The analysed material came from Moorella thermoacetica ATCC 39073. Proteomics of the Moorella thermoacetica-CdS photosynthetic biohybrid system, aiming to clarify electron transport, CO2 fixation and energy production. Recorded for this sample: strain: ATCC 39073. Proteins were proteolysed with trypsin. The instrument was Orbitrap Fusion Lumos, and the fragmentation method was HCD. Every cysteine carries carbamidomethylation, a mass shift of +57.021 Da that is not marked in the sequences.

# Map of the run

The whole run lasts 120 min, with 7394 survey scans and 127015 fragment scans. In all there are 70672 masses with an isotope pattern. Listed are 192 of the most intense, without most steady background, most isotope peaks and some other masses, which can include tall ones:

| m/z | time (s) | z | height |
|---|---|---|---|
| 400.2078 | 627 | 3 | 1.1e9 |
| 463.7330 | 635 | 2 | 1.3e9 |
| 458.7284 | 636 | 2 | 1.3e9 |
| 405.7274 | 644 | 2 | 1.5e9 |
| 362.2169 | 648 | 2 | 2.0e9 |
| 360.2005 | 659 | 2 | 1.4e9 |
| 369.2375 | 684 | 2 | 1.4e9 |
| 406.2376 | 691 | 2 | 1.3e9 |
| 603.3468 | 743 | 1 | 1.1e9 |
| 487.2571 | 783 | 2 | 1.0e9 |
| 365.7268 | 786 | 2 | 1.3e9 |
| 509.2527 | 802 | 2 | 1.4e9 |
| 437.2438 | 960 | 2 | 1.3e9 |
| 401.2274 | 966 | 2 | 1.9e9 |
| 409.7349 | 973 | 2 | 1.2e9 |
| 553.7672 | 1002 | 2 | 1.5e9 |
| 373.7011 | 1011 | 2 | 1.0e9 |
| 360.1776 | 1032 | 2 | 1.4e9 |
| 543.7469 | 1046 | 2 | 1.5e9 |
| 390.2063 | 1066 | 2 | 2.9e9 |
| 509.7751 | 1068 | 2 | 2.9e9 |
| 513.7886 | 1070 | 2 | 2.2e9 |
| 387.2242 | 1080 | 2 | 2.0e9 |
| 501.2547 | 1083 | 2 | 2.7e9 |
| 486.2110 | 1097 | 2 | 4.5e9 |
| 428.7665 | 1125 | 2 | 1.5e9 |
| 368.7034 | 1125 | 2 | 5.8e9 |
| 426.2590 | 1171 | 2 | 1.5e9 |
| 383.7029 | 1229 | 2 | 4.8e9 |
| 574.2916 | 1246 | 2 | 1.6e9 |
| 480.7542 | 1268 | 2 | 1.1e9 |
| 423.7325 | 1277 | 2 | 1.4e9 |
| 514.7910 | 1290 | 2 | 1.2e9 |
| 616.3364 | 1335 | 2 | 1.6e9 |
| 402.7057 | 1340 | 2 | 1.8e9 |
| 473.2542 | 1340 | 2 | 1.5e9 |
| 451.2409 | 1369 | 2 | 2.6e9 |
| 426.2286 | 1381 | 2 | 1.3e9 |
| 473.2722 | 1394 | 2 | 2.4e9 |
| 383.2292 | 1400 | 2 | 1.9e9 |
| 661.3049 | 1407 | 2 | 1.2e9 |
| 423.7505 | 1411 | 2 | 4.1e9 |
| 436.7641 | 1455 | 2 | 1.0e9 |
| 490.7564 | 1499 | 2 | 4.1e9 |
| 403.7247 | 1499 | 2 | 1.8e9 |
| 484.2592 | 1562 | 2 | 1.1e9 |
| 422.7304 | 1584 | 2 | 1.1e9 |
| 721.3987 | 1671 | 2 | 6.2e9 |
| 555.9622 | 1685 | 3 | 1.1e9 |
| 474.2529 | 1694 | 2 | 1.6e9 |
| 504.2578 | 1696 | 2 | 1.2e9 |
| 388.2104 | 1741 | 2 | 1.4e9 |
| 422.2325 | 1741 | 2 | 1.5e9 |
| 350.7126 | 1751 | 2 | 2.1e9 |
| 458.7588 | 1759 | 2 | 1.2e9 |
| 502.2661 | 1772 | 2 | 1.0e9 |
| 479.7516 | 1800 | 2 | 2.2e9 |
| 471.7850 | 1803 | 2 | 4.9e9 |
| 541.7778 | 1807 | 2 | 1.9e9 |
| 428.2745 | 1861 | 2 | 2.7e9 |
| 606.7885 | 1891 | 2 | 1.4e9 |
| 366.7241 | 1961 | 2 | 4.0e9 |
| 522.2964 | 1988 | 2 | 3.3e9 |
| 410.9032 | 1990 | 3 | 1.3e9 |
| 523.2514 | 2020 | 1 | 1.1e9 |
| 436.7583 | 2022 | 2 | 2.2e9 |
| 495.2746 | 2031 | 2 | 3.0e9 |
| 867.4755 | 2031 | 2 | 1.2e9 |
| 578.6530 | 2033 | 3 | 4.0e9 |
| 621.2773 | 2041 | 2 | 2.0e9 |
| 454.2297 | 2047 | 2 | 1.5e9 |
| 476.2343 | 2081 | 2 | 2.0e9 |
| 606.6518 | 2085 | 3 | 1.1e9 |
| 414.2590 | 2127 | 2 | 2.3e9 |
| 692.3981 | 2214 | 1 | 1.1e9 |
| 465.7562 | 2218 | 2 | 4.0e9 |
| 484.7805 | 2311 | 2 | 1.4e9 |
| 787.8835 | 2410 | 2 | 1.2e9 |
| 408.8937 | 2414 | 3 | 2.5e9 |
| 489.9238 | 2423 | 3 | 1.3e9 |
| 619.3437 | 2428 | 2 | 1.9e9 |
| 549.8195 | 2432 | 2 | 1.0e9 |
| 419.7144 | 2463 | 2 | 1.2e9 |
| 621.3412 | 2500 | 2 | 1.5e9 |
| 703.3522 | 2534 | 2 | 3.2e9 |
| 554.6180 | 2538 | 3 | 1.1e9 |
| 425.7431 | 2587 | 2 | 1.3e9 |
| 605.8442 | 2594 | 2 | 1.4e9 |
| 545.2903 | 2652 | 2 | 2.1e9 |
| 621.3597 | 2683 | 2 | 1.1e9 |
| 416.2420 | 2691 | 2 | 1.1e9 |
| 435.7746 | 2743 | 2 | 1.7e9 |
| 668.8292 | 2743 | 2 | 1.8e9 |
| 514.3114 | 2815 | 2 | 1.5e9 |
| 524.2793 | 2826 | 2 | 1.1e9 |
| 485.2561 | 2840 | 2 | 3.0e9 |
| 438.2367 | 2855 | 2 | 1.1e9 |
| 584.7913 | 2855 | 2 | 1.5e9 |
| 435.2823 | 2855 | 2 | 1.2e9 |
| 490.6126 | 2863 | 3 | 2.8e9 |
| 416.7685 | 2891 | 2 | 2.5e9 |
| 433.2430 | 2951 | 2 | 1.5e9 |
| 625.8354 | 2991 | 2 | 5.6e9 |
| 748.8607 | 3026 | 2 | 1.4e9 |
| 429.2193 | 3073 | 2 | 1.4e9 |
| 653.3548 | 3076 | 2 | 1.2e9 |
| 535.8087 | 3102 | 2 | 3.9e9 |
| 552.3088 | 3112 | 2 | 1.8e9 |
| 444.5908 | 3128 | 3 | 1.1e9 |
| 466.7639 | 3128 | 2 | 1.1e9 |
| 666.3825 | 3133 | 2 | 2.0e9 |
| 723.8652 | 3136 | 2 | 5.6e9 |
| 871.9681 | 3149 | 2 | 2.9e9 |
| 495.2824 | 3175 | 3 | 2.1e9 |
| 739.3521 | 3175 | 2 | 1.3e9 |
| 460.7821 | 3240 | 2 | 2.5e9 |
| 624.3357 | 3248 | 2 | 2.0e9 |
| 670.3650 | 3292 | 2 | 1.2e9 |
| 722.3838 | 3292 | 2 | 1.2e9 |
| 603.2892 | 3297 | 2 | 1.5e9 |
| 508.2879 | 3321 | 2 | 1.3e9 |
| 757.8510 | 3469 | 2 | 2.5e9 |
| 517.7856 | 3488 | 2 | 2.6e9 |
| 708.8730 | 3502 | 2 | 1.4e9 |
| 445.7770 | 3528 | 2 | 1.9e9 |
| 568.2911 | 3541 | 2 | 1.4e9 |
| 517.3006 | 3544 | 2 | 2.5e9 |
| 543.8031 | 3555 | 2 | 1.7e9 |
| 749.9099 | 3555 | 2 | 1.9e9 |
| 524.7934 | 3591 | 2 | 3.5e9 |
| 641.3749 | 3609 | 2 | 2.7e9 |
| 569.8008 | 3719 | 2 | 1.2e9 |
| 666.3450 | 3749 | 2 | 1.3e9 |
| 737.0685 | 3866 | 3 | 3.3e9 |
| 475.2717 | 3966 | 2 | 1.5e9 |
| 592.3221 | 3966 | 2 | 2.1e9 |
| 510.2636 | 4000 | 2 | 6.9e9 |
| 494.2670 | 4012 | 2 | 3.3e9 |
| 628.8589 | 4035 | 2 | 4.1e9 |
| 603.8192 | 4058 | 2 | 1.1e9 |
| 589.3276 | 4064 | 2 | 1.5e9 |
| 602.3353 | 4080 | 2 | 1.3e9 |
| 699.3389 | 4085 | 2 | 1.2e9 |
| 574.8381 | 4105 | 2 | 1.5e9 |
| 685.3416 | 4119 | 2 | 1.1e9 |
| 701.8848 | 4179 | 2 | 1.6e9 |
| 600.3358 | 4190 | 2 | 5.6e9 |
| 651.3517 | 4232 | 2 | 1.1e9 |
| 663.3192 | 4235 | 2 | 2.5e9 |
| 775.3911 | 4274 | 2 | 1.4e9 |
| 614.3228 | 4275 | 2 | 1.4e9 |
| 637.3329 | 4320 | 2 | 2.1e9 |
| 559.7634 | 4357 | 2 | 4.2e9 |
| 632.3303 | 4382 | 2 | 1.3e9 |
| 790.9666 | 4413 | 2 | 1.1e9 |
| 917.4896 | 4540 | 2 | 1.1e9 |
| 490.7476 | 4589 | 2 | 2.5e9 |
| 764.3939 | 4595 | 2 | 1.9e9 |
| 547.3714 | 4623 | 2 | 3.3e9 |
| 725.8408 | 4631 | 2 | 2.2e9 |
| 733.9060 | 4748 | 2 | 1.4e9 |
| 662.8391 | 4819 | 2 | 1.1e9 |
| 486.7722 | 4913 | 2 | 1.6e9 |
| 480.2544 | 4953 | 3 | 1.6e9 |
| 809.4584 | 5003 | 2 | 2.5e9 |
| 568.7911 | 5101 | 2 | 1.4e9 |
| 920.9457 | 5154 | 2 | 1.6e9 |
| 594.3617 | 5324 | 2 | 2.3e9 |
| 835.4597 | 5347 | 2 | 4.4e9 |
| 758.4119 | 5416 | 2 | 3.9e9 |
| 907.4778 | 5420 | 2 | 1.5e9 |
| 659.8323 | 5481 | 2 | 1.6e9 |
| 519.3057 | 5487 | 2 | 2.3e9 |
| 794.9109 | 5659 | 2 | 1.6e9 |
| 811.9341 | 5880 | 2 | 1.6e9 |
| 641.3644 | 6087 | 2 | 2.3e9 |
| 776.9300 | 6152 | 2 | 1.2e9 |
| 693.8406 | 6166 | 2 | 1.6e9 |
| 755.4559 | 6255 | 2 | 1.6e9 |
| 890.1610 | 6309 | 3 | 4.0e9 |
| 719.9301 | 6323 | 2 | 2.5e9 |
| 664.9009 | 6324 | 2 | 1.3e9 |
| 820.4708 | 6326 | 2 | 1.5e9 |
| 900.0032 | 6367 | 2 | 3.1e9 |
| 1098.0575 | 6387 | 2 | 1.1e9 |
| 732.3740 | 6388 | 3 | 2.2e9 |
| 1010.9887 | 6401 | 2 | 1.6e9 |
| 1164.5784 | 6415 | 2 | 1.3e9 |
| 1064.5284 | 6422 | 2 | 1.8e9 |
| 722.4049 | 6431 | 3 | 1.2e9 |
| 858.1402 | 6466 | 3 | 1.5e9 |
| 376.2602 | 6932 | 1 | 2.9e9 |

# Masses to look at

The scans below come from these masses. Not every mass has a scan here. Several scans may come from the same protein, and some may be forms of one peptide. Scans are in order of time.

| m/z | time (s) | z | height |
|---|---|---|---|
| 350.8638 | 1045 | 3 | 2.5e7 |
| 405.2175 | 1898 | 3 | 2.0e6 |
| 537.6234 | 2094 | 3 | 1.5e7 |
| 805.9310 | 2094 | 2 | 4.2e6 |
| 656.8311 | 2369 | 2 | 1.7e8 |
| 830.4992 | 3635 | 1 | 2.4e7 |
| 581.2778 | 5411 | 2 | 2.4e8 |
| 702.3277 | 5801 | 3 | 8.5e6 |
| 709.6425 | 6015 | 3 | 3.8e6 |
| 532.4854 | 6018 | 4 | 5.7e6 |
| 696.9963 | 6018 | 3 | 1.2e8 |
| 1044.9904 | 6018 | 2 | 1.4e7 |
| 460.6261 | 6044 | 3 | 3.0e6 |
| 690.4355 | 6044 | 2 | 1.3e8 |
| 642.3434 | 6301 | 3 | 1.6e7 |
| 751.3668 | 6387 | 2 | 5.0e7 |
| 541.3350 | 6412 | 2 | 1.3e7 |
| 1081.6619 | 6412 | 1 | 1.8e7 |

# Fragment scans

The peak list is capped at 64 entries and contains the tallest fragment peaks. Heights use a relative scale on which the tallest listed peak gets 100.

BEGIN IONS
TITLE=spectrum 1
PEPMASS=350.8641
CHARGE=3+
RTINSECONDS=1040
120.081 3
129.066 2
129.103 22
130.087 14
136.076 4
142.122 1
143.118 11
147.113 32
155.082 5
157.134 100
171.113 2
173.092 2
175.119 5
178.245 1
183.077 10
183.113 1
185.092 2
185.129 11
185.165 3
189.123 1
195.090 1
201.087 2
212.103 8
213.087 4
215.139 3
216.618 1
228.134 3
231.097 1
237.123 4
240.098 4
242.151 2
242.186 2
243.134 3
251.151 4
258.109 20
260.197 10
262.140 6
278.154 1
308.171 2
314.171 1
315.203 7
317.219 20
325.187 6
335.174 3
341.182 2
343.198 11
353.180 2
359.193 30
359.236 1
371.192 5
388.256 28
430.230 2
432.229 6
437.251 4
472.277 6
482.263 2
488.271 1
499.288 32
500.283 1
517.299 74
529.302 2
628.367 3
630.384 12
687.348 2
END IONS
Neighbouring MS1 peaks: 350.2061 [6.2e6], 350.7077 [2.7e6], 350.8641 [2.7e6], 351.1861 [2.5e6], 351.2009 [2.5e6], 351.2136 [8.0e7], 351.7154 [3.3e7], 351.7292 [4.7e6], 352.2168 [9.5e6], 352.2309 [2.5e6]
Proposed peptide: ILHGPTPGMK, 80%
Fragment annotation: 129.103 (y1-H2O), 130.087 (y1-NH3), 147.113 (y1), 216.618 (y4++), 278.154 (y2), 335.174 (y3), 432.229 (y4), 687.348 (y7)

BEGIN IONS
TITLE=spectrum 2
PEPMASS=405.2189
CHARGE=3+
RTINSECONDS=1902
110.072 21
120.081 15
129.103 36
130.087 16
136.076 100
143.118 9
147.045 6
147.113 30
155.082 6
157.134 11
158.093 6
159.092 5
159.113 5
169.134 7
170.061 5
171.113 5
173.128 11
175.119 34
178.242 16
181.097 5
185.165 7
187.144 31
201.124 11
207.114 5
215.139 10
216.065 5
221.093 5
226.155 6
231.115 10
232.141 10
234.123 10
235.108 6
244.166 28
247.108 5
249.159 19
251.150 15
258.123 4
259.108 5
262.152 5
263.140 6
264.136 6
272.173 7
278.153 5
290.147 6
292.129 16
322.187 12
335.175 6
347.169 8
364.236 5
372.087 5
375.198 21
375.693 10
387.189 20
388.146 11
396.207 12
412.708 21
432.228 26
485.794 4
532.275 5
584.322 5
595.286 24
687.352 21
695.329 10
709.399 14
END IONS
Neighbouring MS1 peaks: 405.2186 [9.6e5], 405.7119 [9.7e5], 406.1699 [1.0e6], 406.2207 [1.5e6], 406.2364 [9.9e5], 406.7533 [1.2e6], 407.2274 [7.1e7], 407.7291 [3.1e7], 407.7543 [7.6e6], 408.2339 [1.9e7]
Proposed peptide: YILHGPTPGMK, 99%
Fragment annotation: 110.072 (Imm-H), 129.103 (y1-H2O), 130.087 (y1-NH3), 136.076 (Imm-Y), 147.113 (y1), 249.159 (a2), 278.153 (y2), 335.175 (y3), 364.236 (ILH internal), 412.708 (y8++), 432.228 (y4), 584.322 (b5), 687.352 (y7)

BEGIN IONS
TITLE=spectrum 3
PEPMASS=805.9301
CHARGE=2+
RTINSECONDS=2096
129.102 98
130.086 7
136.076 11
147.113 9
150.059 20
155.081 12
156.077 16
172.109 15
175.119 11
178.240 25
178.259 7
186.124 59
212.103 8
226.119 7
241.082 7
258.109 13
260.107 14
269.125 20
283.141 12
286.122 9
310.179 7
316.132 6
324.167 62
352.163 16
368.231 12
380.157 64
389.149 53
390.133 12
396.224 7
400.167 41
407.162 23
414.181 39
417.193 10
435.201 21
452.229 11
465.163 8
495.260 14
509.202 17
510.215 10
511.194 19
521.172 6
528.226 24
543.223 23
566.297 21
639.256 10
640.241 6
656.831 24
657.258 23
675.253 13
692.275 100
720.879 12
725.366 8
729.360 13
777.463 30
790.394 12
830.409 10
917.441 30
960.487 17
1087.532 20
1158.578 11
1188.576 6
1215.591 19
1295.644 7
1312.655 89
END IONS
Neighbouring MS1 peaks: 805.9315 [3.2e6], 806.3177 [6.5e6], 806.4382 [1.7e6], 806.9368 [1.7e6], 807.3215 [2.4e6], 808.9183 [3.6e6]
Proposed peptide: IGKPGAGISTYAGQYK, 99%
Fragment annotation: 129.102 (y1-H2O), 130.086 (y1-NH3), 136.076 (Imm-Y), 147.113 (y1), 226.119 (PGA internal), 283.141 (PGAG internal), 310.179 (y2), 396.224 (PGAGI internal), 495.260 (y4), 566.297 (y5), 656.831 (y13++), 720.879 (y14++), 729.360 (y6), 830.409 (y7), 917.441 (y8), 1087.532 (y10), 1158.578 (y11), 1215.591 (y12), 1295.644 (y13-NH3), 1312.655 (y13)

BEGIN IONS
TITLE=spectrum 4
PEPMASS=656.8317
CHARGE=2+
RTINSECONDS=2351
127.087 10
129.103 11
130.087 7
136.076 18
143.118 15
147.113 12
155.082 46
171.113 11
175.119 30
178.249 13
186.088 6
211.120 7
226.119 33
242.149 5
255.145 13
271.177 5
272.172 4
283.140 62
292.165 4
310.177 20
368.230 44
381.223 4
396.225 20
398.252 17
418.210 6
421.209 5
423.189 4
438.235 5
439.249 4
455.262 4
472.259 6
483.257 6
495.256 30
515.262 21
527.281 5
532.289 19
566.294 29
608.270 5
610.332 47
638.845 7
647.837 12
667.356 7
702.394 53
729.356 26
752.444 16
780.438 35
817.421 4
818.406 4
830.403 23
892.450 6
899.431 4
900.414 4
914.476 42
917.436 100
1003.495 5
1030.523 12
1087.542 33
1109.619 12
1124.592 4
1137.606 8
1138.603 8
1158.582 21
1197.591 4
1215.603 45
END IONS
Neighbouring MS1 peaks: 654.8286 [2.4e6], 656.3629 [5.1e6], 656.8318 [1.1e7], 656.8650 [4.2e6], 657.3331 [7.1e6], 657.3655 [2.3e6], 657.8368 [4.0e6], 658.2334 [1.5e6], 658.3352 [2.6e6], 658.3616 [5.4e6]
Compared with scan 3, this peptide measures about 298.20 Da lighter. Recurring here: scan 3's y4, y5, y6, y7, y8, y10, y11 and y12.
Proposed peptide: PGAGISTYAGQYK, 99%
Fragment annotation: 127.087 (a2), 129.103 (y1-H2O), 130.087 (y1-NH3), 136.076 (Imm-Y), 143.118 (GI-CO internal), 147.113 (y1), 155.082 (b2), 171.113 (GI internal), 186.088 (GQ internal), 226.119 (b3), 242.149 (AGI internal), 255.145 (a4), 283.140 (b4), 292.165 (y2-H2O), 310.177 (y2), 368.230 (a5), 396.225 (b5), 421.209 (y3-NH3), 423.189 (STYA internal), 438.235 (y3), 455.262 (a6), 483.257 (b6), 495.256 (y4), 566.294 (y5), 729.356 (y6), 818.406 (b9), 830.403 (y7), 899.431 (y8-H2O), 900.414 (y8-NH3), 917.436 (y8), 1003.495 (b11), 1030.523 (y9), 1087.542 (y10), 1158.582 (y11), 1197.591 (y12-H2O), 1215.603 (y12)

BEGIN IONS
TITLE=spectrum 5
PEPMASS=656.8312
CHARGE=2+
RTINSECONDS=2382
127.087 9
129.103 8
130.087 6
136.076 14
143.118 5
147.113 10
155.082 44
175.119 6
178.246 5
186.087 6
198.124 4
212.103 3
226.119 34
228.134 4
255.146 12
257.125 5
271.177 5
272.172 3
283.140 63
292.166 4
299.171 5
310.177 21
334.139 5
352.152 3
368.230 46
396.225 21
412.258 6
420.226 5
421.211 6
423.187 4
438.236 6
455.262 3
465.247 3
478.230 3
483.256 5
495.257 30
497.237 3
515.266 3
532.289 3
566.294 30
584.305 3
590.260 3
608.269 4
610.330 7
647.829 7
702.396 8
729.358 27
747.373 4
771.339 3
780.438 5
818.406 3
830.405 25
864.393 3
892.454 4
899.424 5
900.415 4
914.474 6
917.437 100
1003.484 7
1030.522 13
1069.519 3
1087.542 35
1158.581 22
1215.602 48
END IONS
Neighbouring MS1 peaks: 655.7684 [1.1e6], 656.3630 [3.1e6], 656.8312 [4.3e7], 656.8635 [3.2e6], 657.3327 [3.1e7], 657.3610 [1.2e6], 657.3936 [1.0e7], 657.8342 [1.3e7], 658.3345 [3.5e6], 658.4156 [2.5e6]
Same precursor as scan 4. Shared peaks include scan 4's y5, y6, y7, y8, y9, y10, y11 and y12.
Proposed peptide: PGAGISTYAGQYK, 99%
Fragment annotation: 127.087 (a2), 129.103 (y1-H2O), 130.087 (y1-NH3), 136.076 (Imm-Y), 147.113 (y1), 155.082 (b2), 186.087 (GQ internal), 198.124 (a3), 226.119 (b3), 255.146 (a4), 257.125 (AGQ internal), 283.140 (b4), 292.166 (y2-H2O), 299.171 (GAGI internal), 310.177 (y2), 334.139 (STY-H2O internal), 352.152 (STY internal), 368.230 (a5), 396.225 (b5), 420.226 (y3-H2O), 421.211 (y3-NH3), 423.187 (STYA internal), 438.236 (y3), 455.262 (a6), 465.247 (b6-H2O), 478.230 (y4-NH3), 483.256 (b6), 495.257 (y4), 566.294 (y5), 584.305 (b7), 647.829 (prec-H2O++), 729.358 (y6), 747.373 (b8), 818.406 (b9), 830.405 (y7), 899.424 (y8-H2O), 900.415 (y8-NH3), 917.437 (y8), 1003.484 (b11), 1030.522 (y9), 1087.542 (y10), 1158.581 (y11), 1215.602 (y12)

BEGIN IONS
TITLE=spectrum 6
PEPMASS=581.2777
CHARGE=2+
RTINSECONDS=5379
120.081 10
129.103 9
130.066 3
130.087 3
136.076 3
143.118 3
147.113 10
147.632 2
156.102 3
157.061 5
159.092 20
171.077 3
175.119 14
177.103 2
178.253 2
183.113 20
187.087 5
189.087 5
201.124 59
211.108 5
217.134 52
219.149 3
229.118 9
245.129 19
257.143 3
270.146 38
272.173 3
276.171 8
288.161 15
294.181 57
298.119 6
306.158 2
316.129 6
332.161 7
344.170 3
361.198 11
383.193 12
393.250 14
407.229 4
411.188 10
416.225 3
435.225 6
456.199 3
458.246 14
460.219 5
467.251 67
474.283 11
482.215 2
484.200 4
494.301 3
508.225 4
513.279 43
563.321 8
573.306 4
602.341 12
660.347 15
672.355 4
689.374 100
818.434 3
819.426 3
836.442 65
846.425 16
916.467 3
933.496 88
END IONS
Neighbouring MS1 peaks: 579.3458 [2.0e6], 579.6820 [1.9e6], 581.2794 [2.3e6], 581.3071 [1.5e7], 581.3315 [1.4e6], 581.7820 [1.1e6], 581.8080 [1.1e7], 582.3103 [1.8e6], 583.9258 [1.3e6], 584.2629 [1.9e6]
Proposed peptide: EWWFPGSPR, 99%
Fragment annotation: 120.081 (Imm-F), 159.092 (Imm-W), 175.119 (y1), 257.143 (y5++), 272.173 (y2), 298.119 (b2-H2O), 316.129 (b2), 416.225 (y4), 484.200 (b3-H2O), 513.279 (y5), 660.347 (y6), 846.425 (y7)
Probably co-isolated: EVPFSQLWR/2 at m/z 581.31, with 229.118 (b2), 361.198 (y2), 474.283 (y3), 602.341 (y4), 689.374 (y5), 836.442 (y6), 933.496 (y7)

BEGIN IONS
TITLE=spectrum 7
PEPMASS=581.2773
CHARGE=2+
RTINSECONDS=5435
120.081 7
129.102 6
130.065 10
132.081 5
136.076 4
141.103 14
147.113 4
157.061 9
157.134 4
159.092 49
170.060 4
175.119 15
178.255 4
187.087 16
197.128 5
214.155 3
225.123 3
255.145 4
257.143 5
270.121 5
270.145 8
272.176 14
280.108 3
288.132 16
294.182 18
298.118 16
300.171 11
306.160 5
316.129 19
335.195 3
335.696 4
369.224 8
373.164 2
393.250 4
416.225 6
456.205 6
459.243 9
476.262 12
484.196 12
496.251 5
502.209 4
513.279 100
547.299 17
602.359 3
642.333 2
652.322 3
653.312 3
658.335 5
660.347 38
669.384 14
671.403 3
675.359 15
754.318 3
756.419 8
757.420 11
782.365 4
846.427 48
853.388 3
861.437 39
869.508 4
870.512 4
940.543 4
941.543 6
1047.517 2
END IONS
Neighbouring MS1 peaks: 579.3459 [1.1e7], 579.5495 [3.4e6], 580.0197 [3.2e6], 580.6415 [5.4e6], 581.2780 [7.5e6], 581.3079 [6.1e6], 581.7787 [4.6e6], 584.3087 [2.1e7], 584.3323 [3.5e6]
The same precursor as scan 6. The peaks in common include scan 6's b2, y1, y2, y4, y5, y5++, y6 and y7.
Proposed peptide: EWWFPGSPR, 99%
Fragment annotation: 120.081 (Imm-F), 159.092 (Imm-W), 175.119 (y1), 255.145 (y2-NH3), 257.143 (y5++), 272.176 (y2), 288.132 (a2), 298.118 (b2-H2O), 316.129 (b2), 373.164 (WW internal), 416.225 (y4), 484.196 (b3-H2O), 496.251 (y5-NH3), 502.209 (b3), 513.279 (y5), 642.333 (y6-H2O), 660.347 (y6), 846.427 (y7)
Probably co-isolated: LWWQAPGFR/2 at m/z 580.80, with 300.171 (b2), 476.262 (y4), 547.299 (y5), 675.359 (y6), 861.437 (y7), 1047.517 (y8)

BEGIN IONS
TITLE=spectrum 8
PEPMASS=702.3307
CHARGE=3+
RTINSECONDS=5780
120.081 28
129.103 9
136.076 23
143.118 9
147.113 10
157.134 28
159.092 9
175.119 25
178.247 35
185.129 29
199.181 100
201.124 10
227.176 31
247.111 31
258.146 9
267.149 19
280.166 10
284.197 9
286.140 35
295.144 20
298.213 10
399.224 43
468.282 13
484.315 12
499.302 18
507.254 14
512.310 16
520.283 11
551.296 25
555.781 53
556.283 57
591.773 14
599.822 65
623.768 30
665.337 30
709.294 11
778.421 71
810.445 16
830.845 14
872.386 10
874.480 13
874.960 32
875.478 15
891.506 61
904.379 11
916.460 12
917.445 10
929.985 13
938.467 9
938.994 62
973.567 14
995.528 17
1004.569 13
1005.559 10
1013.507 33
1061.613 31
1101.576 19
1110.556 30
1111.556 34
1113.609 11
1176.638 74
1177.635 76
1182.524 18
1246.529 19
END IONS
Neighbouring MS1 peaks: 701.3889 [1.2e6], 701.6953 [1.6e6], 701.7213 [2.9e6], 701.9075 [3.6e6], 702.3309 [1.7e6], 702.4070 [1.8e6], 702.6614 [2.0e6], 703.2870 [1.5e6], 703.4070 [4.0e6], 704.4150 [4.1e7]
Proposed peptide: ALIFGWGNPFDQHNM[+15.9949]ADR, 90%
Fragment annotation: 120.081 (Imm-F), 157.134 (a2), 159.092 (Imm-W), 175.119 (y1), 185.129 (b2), 298.213 (b3), 591.773 (y10-CH4SO++), 623.768 (y10++), 709.294 (y12++), 830.845 (y14++), 872.386 (y15-CH4SO++), 904.379 (y15++), 1182.524 (y10-CH4SO), 1246.529 (y10)
Probably co-isolated: LIDGLIINFQTR/2 at m/z 701.91, with 227.176 (b2), 399.224 (b4), 512.310 (b5), 551.296 (y4), 665.337 (y5), 778.421 (y6), 891.506 (y7), 1061.613 (y9), 1176.638 (y10)

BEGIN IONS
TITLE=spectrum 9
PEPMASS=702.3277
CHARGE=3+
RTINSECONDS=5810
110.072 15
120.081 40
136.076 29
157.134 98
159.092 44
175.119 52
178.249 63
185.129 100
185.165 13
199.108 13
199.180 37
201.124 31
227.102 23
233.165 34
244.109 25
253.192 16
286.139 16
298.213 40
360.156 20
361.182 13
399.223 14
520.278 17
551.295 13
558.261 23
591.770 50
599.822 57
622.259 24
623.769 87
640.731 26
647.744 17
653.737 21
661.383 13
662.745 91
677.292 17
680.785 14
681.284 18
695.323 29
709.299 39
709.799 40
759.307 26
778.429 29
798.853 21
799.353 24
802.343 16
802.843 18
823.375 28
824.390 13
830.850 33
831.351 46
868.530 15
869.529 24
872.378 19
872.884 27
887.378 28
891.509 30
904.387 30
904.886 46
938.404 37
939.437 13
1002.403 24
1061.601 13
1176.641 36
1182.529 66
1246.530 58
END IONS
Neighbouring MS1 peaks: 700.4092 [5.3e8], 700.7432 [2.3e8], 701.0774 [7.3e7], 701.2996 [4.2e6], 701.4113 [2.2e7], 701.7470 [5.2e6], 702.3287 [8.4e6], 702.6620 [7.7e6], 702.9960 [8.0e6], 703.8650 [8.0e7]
The same precursor as scan 8. Recurring here: that scan's b2, b3, y1, y10, y10++, y12++, y14++ and y15++.
Proposed peptide: ALIFGWGNPFDQHNM[+15.9949]ADR, 99%
Fragment annotation: 110.072 (Imm-H), 120.081 (Imm-F), 157.134 (a2), 159.092 (Imm-W), 175.119 (y1), 185.129 (b2), 298.213 (b3), 360.156 (PFD internal), 361.182 (y3), 558.261 (y5-CH4SO), 591.770 (y10-CH4SO++), 622.259 (y5), 623.769 (y10++), 680.785 (y11++), 681.284 (y11++ M+1), 695.323 (y6-CH4SO), 709.299 (y12++), 709.799 (y12++ M+1), 759.307 (y6), 798.853 (y14-CH4SO++), 799.353 (y14-CH4SO++ M+1), 802.343 (y13++), 802.843 (y13++ M+1), 830.850 (y14++), 831.351 (y14++ M+1), 872.884 (b15++), 887.378 (y7), 904.387 (y15++), 904.886 (y15++ M+1), 938.404 (y8-CH4SO), 1002.403 (y8), 1182.529 (y10-CH4SO), 1246.530 (y10)
Probably co-isolated: LIDGLIINFQTR/2 at m/z 701.91, with 399.223 (b4), 551.295 (y4), 891.509 (y7), 1176.641 (y10)

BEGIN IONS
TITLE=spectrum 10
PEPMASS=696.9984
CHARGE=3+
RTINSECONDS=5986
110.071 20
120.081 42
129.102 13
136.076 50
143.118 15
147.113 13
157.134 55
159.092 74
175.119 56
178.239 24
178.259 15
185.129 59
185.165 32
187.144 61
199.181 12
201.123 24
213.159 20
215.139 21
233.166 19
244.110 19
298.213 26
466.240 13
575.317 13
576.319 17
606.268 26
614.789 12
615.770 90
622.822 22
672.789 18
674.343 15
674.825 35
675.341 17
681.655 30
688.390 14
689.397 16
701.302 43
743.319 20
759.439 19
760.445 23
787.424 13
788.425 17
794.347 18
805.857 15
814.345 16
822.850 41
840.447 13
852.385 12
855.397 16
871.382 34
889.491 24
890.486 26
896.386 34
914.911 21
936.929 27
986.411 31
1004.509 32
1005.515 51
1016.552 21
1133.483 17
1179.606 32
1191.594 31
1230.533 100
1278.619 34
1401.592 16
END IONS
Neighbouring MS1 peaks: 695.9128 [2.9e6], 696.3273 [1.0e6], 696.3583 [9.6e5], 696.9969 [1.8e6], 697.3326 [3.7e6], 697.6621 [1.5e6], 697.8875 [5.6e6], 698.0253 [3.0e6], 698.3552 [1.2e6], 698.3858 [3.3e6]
Compared with scan 9, this peptide measures about 15.99 Da lighter. The peaks in common include that scan's b2, b3 and y1. Shifted by that mass: that scan's y5 to 606.268, y6 to 743.319, y7 to 871.382, y8 to 986.411, y10 to 1230.533.
Proposed peptide: ALIFGWGNPFDQHNMADR, 99%
Fragment annotation: 110.071 (Imm-H), 120.081 (Imm-F), 157.134 (a2), 159.092 (Imm-W), 175.119 (y1), 185.129 (b2), 244.110 (GW internal), 298.213 (b3), 606.268 (y5), 615.770 (y10++), 672.789 (y11++), 688.390 (b6), 701.302 (y12++), 743.319 (y6), 794.347 (y13++), 814.345 (y14-NH3++), 822.850 (y14++), 871.382 (y7), 896.386 (y15++), 986.411 (y8), 1133.483 (y9), 1230.533 (y10), 1401.592 (y12)

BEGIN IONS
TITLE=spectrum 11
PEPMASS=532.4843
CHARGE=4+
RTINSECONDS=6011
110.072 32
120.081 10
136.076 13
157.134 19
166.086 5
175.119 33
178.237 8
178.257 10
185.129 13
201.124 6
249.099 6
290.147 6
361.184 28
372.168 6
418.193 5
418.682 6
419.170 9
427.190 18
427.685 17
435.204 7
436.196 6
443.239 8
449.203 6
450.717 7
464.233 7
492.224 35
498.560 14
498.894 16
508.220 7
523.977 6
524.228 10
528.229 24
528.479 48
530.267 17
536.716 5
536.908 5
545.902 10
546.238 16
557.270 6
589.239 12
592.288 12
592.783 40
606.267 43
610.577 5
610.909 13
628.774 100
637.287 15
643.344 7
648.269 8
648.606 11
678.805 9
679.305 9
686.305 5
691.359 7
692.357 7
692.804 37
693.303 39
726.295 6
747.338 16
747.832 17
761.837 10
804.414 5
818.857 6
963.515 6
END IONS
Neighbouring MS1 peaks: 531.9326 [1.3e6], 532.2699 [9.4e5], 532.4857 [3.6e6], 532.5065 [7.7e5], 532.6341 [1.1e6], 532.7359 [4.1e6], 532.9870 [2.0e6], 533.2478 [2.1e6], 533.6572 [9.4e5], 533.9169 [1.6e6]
Relative to scan 10, this peptide measures about 37.93 Da heavier. The peaks in common include that scan's b2, y1 and y5.
Proposed peptide: ALIFGWGNPFDQHNMADR and a calcium ion in place of two protons (+37.947 Da), position not fixed by the fragments, 90%
Fragment annotation: 110.072 (Imm-H), 120.081 (Imm-F), 157.134 (a2), 175.119 (y1), 185.129 (b2), 290.147 (y2), 361.184 (y3), 372.168 (y6++), 427.190 (y7-H2O++), 427.685 (y7-NH3++), 436.196 (y7++), 492.224 (y4), 528.229 (prec-NH3++++), 528.479 (prec-NH3++++ M+1), 589.239 (y5-NH3), 606.267 (y5), 610.577 (y15+++), 648.269 (y16+++), 648.606 (y16+++ M+1), 726.295 (y6-NH3)

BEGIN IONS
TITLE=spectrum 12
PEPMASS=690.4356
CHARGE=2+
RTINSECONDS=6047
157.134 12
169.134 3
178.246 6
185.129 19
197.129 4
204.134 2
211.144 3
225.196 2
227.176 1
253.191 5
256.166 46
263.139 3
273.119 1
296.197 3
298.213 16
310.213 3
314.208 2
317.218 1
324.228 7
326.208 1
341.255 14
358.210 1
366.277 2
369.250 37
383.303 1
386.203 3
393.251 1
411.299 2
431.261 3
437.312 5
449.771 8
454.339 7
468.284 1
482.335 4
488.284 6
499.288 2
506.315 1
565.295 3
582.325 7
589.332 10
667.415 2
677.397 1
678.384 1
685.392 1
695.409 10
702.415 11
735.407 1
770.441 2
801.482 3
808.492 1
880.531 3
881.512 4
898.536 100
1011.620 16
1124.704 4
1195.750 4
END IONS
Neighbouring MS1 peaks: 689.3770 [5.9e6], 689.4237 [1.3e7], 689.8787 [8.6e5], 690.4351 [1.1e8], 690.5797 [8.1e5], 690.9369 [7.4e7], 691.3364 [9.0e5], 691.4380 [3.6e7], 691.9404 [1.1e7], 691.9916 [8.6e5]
Proposed peptide: ALALLPVLTGNIGK, 99%
Fragment annotation: 157.134 (a2), 169.134 (PV-CO internal), 185.129 (b2), 197.129 (PV internal), 204.134 (y2), 211.144 (LP internal), 227.176 (LL internal), 256.166 (b3), 273.119 (TGN internal), 296.197 (VLT-H2O internal), 298.213 (LAL internal), 310.213 (LPV internal), 314.208 (VLT internal), 317.218 (y3), 324.228 (LLP internal), 341.255 (a4), 369.250 (b4), 386.203 (LTGN internal), 411.299 (LALL internal), 431.261 (y4), 449.771 (y9++), 454.339 (a5), 468.284 (PVLTG internal), 482.335 (b5), 488.284 (y5), 506.315 (y10++), 582.325 (PVLTGN internal), 589.332 (y6), 685.392 (y7-NH3), 702.415 (y7), 801.482 (y8), 880.531 (y9-H2O), 881.512 (y9-NH3), 898.536 (y9), 1011.620 (y10), 1124.704 (y11), 1195.750 (y12)

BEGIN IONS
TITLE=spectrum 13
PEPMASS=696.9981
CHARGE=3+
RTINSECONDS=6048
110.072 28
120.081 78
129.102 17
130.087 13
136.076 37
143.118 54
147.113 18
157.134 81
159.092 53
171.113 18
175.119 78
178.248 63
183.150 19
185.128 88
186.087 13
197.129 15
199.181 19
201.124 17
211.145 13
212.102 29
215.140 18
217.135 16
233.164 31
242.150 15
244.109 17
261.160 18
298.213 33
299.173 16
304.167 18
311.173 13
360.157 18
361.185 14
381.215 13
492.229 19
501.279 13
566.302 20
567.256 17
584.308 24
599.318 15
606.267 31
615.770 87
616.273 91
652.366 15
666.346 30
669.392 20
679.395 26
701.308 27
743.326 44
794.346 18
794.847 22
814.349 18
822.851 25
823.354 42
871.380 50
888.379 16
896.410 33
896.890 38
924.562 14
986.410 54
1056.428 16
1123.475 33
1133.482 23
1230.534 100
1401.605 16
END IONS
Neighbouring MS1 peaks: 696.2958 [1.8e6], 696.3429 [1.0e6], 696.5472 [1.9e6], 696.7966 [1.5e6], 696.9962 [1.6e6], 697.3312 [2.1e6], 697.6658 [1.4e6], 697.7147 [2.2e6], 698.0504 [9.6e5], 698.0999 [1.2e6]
Same precursor as scan 10. Recurring here: scan 10's y8, y9, y10, y10++, y12, y12++, y13++ and y14++.
Proposed peptide: ALIFGWGNPFDQHNMADR, 99%
Fragment annotation: 110.072 (Imm-H), 120.081 (Imm-F), 157.134 (a2), 159.092 (Imm-W), 175.119 (y1), 185.128 (b2), 212.102 (NP internal), 233.164 (IF-CO internal), 244.109 (GW internal), 261.160 (IF internal), 298.213 (b3), 360.157 (PFD internal), 361.185 (y3), 492.229 (y4), 606.267 (y5), 615.770 (y10++), 616.273 (y10++ M+1), 701.308 (y12++), 743.326 (y6), 794.346 (y13++), 794.847 (y13++ M+1), 814.349 (y14-NH3++), 822.851 (y14++), 823.354 (y14++ M+1), 871.380 (y7), 986.410 (y8), 1133.482 (y9), 1230.534 (y10), 1401.605 (y12)

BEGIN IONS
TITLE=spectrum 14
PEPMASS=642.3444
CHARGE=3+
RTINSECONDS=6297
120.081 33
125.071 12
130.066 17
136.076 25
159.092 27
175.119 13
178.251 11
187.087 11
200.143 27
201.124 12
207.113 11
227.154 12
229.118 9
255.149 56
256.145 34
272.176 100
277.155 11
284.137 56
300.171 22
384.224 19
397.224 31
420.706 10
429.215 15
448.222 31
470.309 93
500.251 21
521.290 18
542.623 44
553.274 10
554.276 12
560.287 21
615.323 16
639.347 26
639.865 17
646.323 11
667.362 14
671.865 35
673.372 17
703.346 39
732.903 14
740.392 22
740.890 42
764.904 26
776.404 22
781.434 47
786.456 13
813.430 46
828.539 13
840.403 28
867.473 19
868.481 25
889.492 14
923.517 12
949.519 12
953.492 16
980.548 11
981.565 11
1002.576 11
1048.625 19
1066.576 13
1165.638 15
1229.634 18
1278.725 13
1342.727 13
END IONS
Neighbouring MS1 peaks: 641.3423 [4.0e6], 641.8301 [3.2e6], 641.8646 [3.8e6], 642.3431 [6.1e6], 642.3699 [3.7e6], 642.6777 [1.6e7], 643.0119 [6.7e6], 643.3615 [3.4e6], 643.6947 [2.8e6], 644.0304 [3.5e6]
Proposed peptide: WLPWLYILHGPTPGM[+15.9949]K, 99%
Fragment annotation: 136.076 (Imm-Y), 159.092 (Imm-W), 272.176 (a2), 300.171 (b2), 384.224 (y4-CH4SO), 397.224 (b3), 420.706 (y8++), 448.222 (y4), 542.623 (y14+++), 560.287 (PWLY internal), 615.323 (y11++), 639.347 (y7-CH4SO), 639.865 (y12-CH4SO++), 646.323 (y6), 671.865 (y12++), 673.372 (PWLYI internal), 703.346 (y7), 732.903 (y13-CH4SO++), 764.904 (y13++), 776.404 (y8-CH4SO), 781.434 (y14-CH4SO++), 786.456 (PWLYIL internal), 813.430 (y14++), 840.403 (y8), 889.492 (y9-CH4SO), 953.492 (y9), 1002.576 (y10-CH4SO), 1066.576 (y10), 1165.638 (y11-CH4SO), 1229.634 (y11), 1278.725 (y12-CH4SO), 1342.727 (y12)

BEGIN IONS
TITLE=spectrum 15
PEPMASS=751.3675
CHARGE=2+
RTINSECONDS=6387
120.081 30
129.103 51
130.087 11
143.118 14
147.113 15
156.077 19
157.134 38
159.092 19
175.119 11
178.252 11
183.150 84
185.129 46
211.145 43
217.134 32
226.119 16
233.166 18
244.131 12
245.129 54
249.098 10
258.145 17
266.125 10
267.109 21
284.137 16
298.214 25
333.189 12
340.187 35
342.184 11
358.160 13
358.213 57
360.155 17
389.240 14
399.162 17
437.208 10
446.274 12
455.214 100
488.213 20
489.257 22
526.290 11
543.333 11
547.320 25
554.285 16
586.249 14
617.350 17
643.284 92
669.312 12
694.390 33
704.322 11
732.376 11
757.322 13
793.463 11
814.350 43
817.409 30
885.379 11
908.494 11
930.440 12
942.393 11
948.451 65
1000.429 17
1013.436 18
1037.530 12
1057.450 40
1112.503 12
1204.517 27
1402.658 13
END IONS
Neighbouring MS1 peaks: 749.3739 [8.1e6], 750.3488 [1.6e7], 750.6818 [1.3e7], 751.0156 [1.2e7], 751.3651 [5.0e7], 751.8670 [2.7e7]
Compared with scan 13, this peptide measures about 587.25 Da lighter. Shared peaks include scan 13's b2 and b3. Moved by the same mass: that scan's y6 to 156.077 (y1 here), y7 to 284.137 (y2 here), y8 to 399.162 (y3 here), y10 to 643.284 (y5 here), y12 to 814.350 (y7 here).
Proposed peptide: ALIFGWGNPFDQH, 99%
Fragment annotation: 120.081 (Imm-F), 156.077 (y1), 157.134 (a2), 159.092 (Imm-W), 185.129 (b2), 266.125 (y2-H2O), 267.109 (y2-NH3), 284.137 (y2), 298.214 (b3), 360.155 (PFD internal), 399.162 (y3), 488.213 (PFDQ internal), 643.284 (y5), 757.322 (y6), 814.350 (y7), 1000.429 (y8), 1057.450 (y9), 1204.517 (y10)

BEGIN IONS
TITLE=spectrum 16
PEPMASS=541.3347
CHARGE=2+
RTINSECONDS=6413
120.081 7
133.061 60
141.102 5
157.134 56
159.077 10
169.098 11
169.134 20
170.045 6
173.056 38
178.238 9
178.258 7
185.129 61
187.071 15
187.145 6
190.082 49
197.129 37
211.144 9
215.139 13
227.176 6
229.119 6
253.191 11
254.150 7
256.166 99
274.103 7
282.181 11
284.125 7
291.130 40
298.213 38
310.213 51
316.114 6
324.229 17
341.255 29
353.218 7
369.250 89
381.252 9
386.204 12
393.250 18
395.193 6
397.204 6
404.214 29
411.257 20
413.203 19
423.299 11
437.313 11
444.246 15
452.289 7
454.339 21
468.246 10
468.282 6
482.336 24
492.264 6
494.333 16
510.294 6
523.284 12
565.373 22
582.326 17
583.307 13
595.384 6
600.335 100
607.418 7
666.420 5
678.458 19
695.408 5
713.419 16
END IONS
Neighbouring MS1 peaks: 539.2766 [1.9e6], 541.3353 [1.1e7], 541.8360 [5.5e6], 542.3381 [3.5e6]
Relative to scan 12, this peptide measures about 298.20 Da lighter. Recurring here: that scan's b2, b3, b4 and b5. Shifted by that mass: that scan's y4 to 133.061 (y1 here), y5 to 190.082 (y2 here), y6 to 291.130 (y3 here), y7 to 404.214 (y4 here), y9 to 600.335 (y6 here).
Proposed peptide: ALALLPVLTGN, 99%
Fragment annotation: 133.061 (y1), 157.134 (a2), 159.077 (TG internal), 169.134 (PV-CO internal), 173.056 (y2-NH3), 185.129 (b2), 187.145 (LT-CO internal), 190.082 (y2), 197.129 (PV internal), 211.144 (LP internal), 215.139 (LT internal), 227.176 (LL internal), 256.166 (b3), 274.103 (y3-NH3), 291.130 (y3), 298.213 (LAL internal), 310.213 (LPV internal), 324.229 (LLP internal), 341.255 (a4), 369.250 (b4), 386.204 (y4-H2O), 404.214 (y4), 411.257 (PVLT internal), 423.299 (LLPV internal), 454.339 (a5), 468.282 (PVLTG internal), 482.336 (b5), 582.326 (y6-H2O), 583.307 (y6-NH3), 600.335 (y6), 678.458 (b7), 695.408 (y7-H2O), 713.419 (y7)

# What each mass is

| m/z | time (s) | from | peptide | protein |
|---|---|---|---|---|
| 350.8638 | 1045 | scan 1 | ILHGPTPGMK (uncertain) | Respiratory nitrate reductase alpha subunit apoprotein (Q2RH81), if the peptide is right |
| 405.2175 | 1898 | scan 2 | YILHGPTPGMK | Respiratory nitrate reductase alpha subunit apoprotein (Q2RH81) |
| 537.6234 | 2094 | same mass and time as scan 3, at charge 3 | IGKPGAGISTYAGQYK | Respiratory nitrate reductase alpha subunit apoprotein (Q2RH81) |
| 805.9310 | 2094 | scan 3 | IGKPGAGISTYAGQYK | Respiratory nitrate reductase alpha subunit apoprotein (Q2RH81) |
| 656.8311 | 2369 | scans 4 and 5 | PGAGISTYAGQYK | Respiratory nitrate reductase alpha subunit apoprotein (Q2RH81) |
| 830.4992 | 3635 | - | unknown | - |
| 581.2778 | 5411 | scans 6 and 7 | EWWFPGSPR | Respiratory nitrate reductase alpha subunit apoprotein (Q2RH81) |
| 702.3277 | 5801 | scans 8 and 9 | ALIFGWGNPFDQHNM[+15.9949]ADR | Respiratory nitrate reductase alpha subunit apoprotein (Q2RH81) |
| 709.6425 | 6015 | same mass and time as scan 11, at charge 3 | ALIFGWGNPFDQHNMADR + a calcium ion in place of two protons (+37.947 Da) (site open) | Respiratory nitrate reductase alpha subunit apoprotein (Q2RH81) |
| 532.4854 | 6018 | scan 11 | ALIFGWGNPFDQHNMADR plus a calcium ion in place of two protons (+37.947 Da), site not determined | Respiratory nitrate reductase alpha subunit apoprotein (Q2RH81) |
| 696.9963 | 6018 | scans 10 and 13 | ALIFGWGNPFDQHNMADR | Respiratory nitrate reductase alpha subunit apoprotein (Q2RH81) |
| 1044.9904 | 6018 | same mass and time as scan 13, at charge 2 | ALIFGWGNPFDQHNMADR | Respiratory nitrate reductase alpha subunit apoprotein (Q2RH81) |
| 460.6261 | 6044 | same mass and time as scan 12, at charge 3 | ALALLPVLTGNIGK | Respiratory nitrate reductase alpha subunit apoprotein (Q2RH81) |
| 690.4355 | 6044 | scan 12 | ALALLPVLTGNIGK | Respiratory nitrate reductase alpha subunit apoprotein (Q2RH81) |
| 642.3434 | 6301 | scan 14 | WLPWLYILHGPTPGM[+15.9949]K | Respiratory nitrate reductase alpha subunit apoprotein (Q2RH81) |
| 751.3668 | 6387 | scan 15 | ALIFGWGNPFDQH | Respiratory nitrate reductase alpha subunit apoprotein (Q2RH81) |
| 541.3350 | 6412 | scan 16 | ALALLPVLTGN | Respiratory nitrate reductase alpha subunit apoprotein (Q2RH81) |
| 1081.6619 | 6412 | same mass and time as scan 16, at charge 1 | ALALLPVLTGN | Respiratory nitrate reductase alpha subunit apoprotein (Q2RH81) |

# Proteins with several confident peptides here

- Scans 2, 3, 4, 5, 6, 7, 8, 9, 10, 11, 12, 13, 14, 15 and 16: 9 peptides of Respiratory nitrate reductase alpha subunit apoprotein (Moth_1908, Q2RH81). These scans cover residues 454-480, 487-511 and 521-538 of its 876 residues. Scan 1 may belong here too.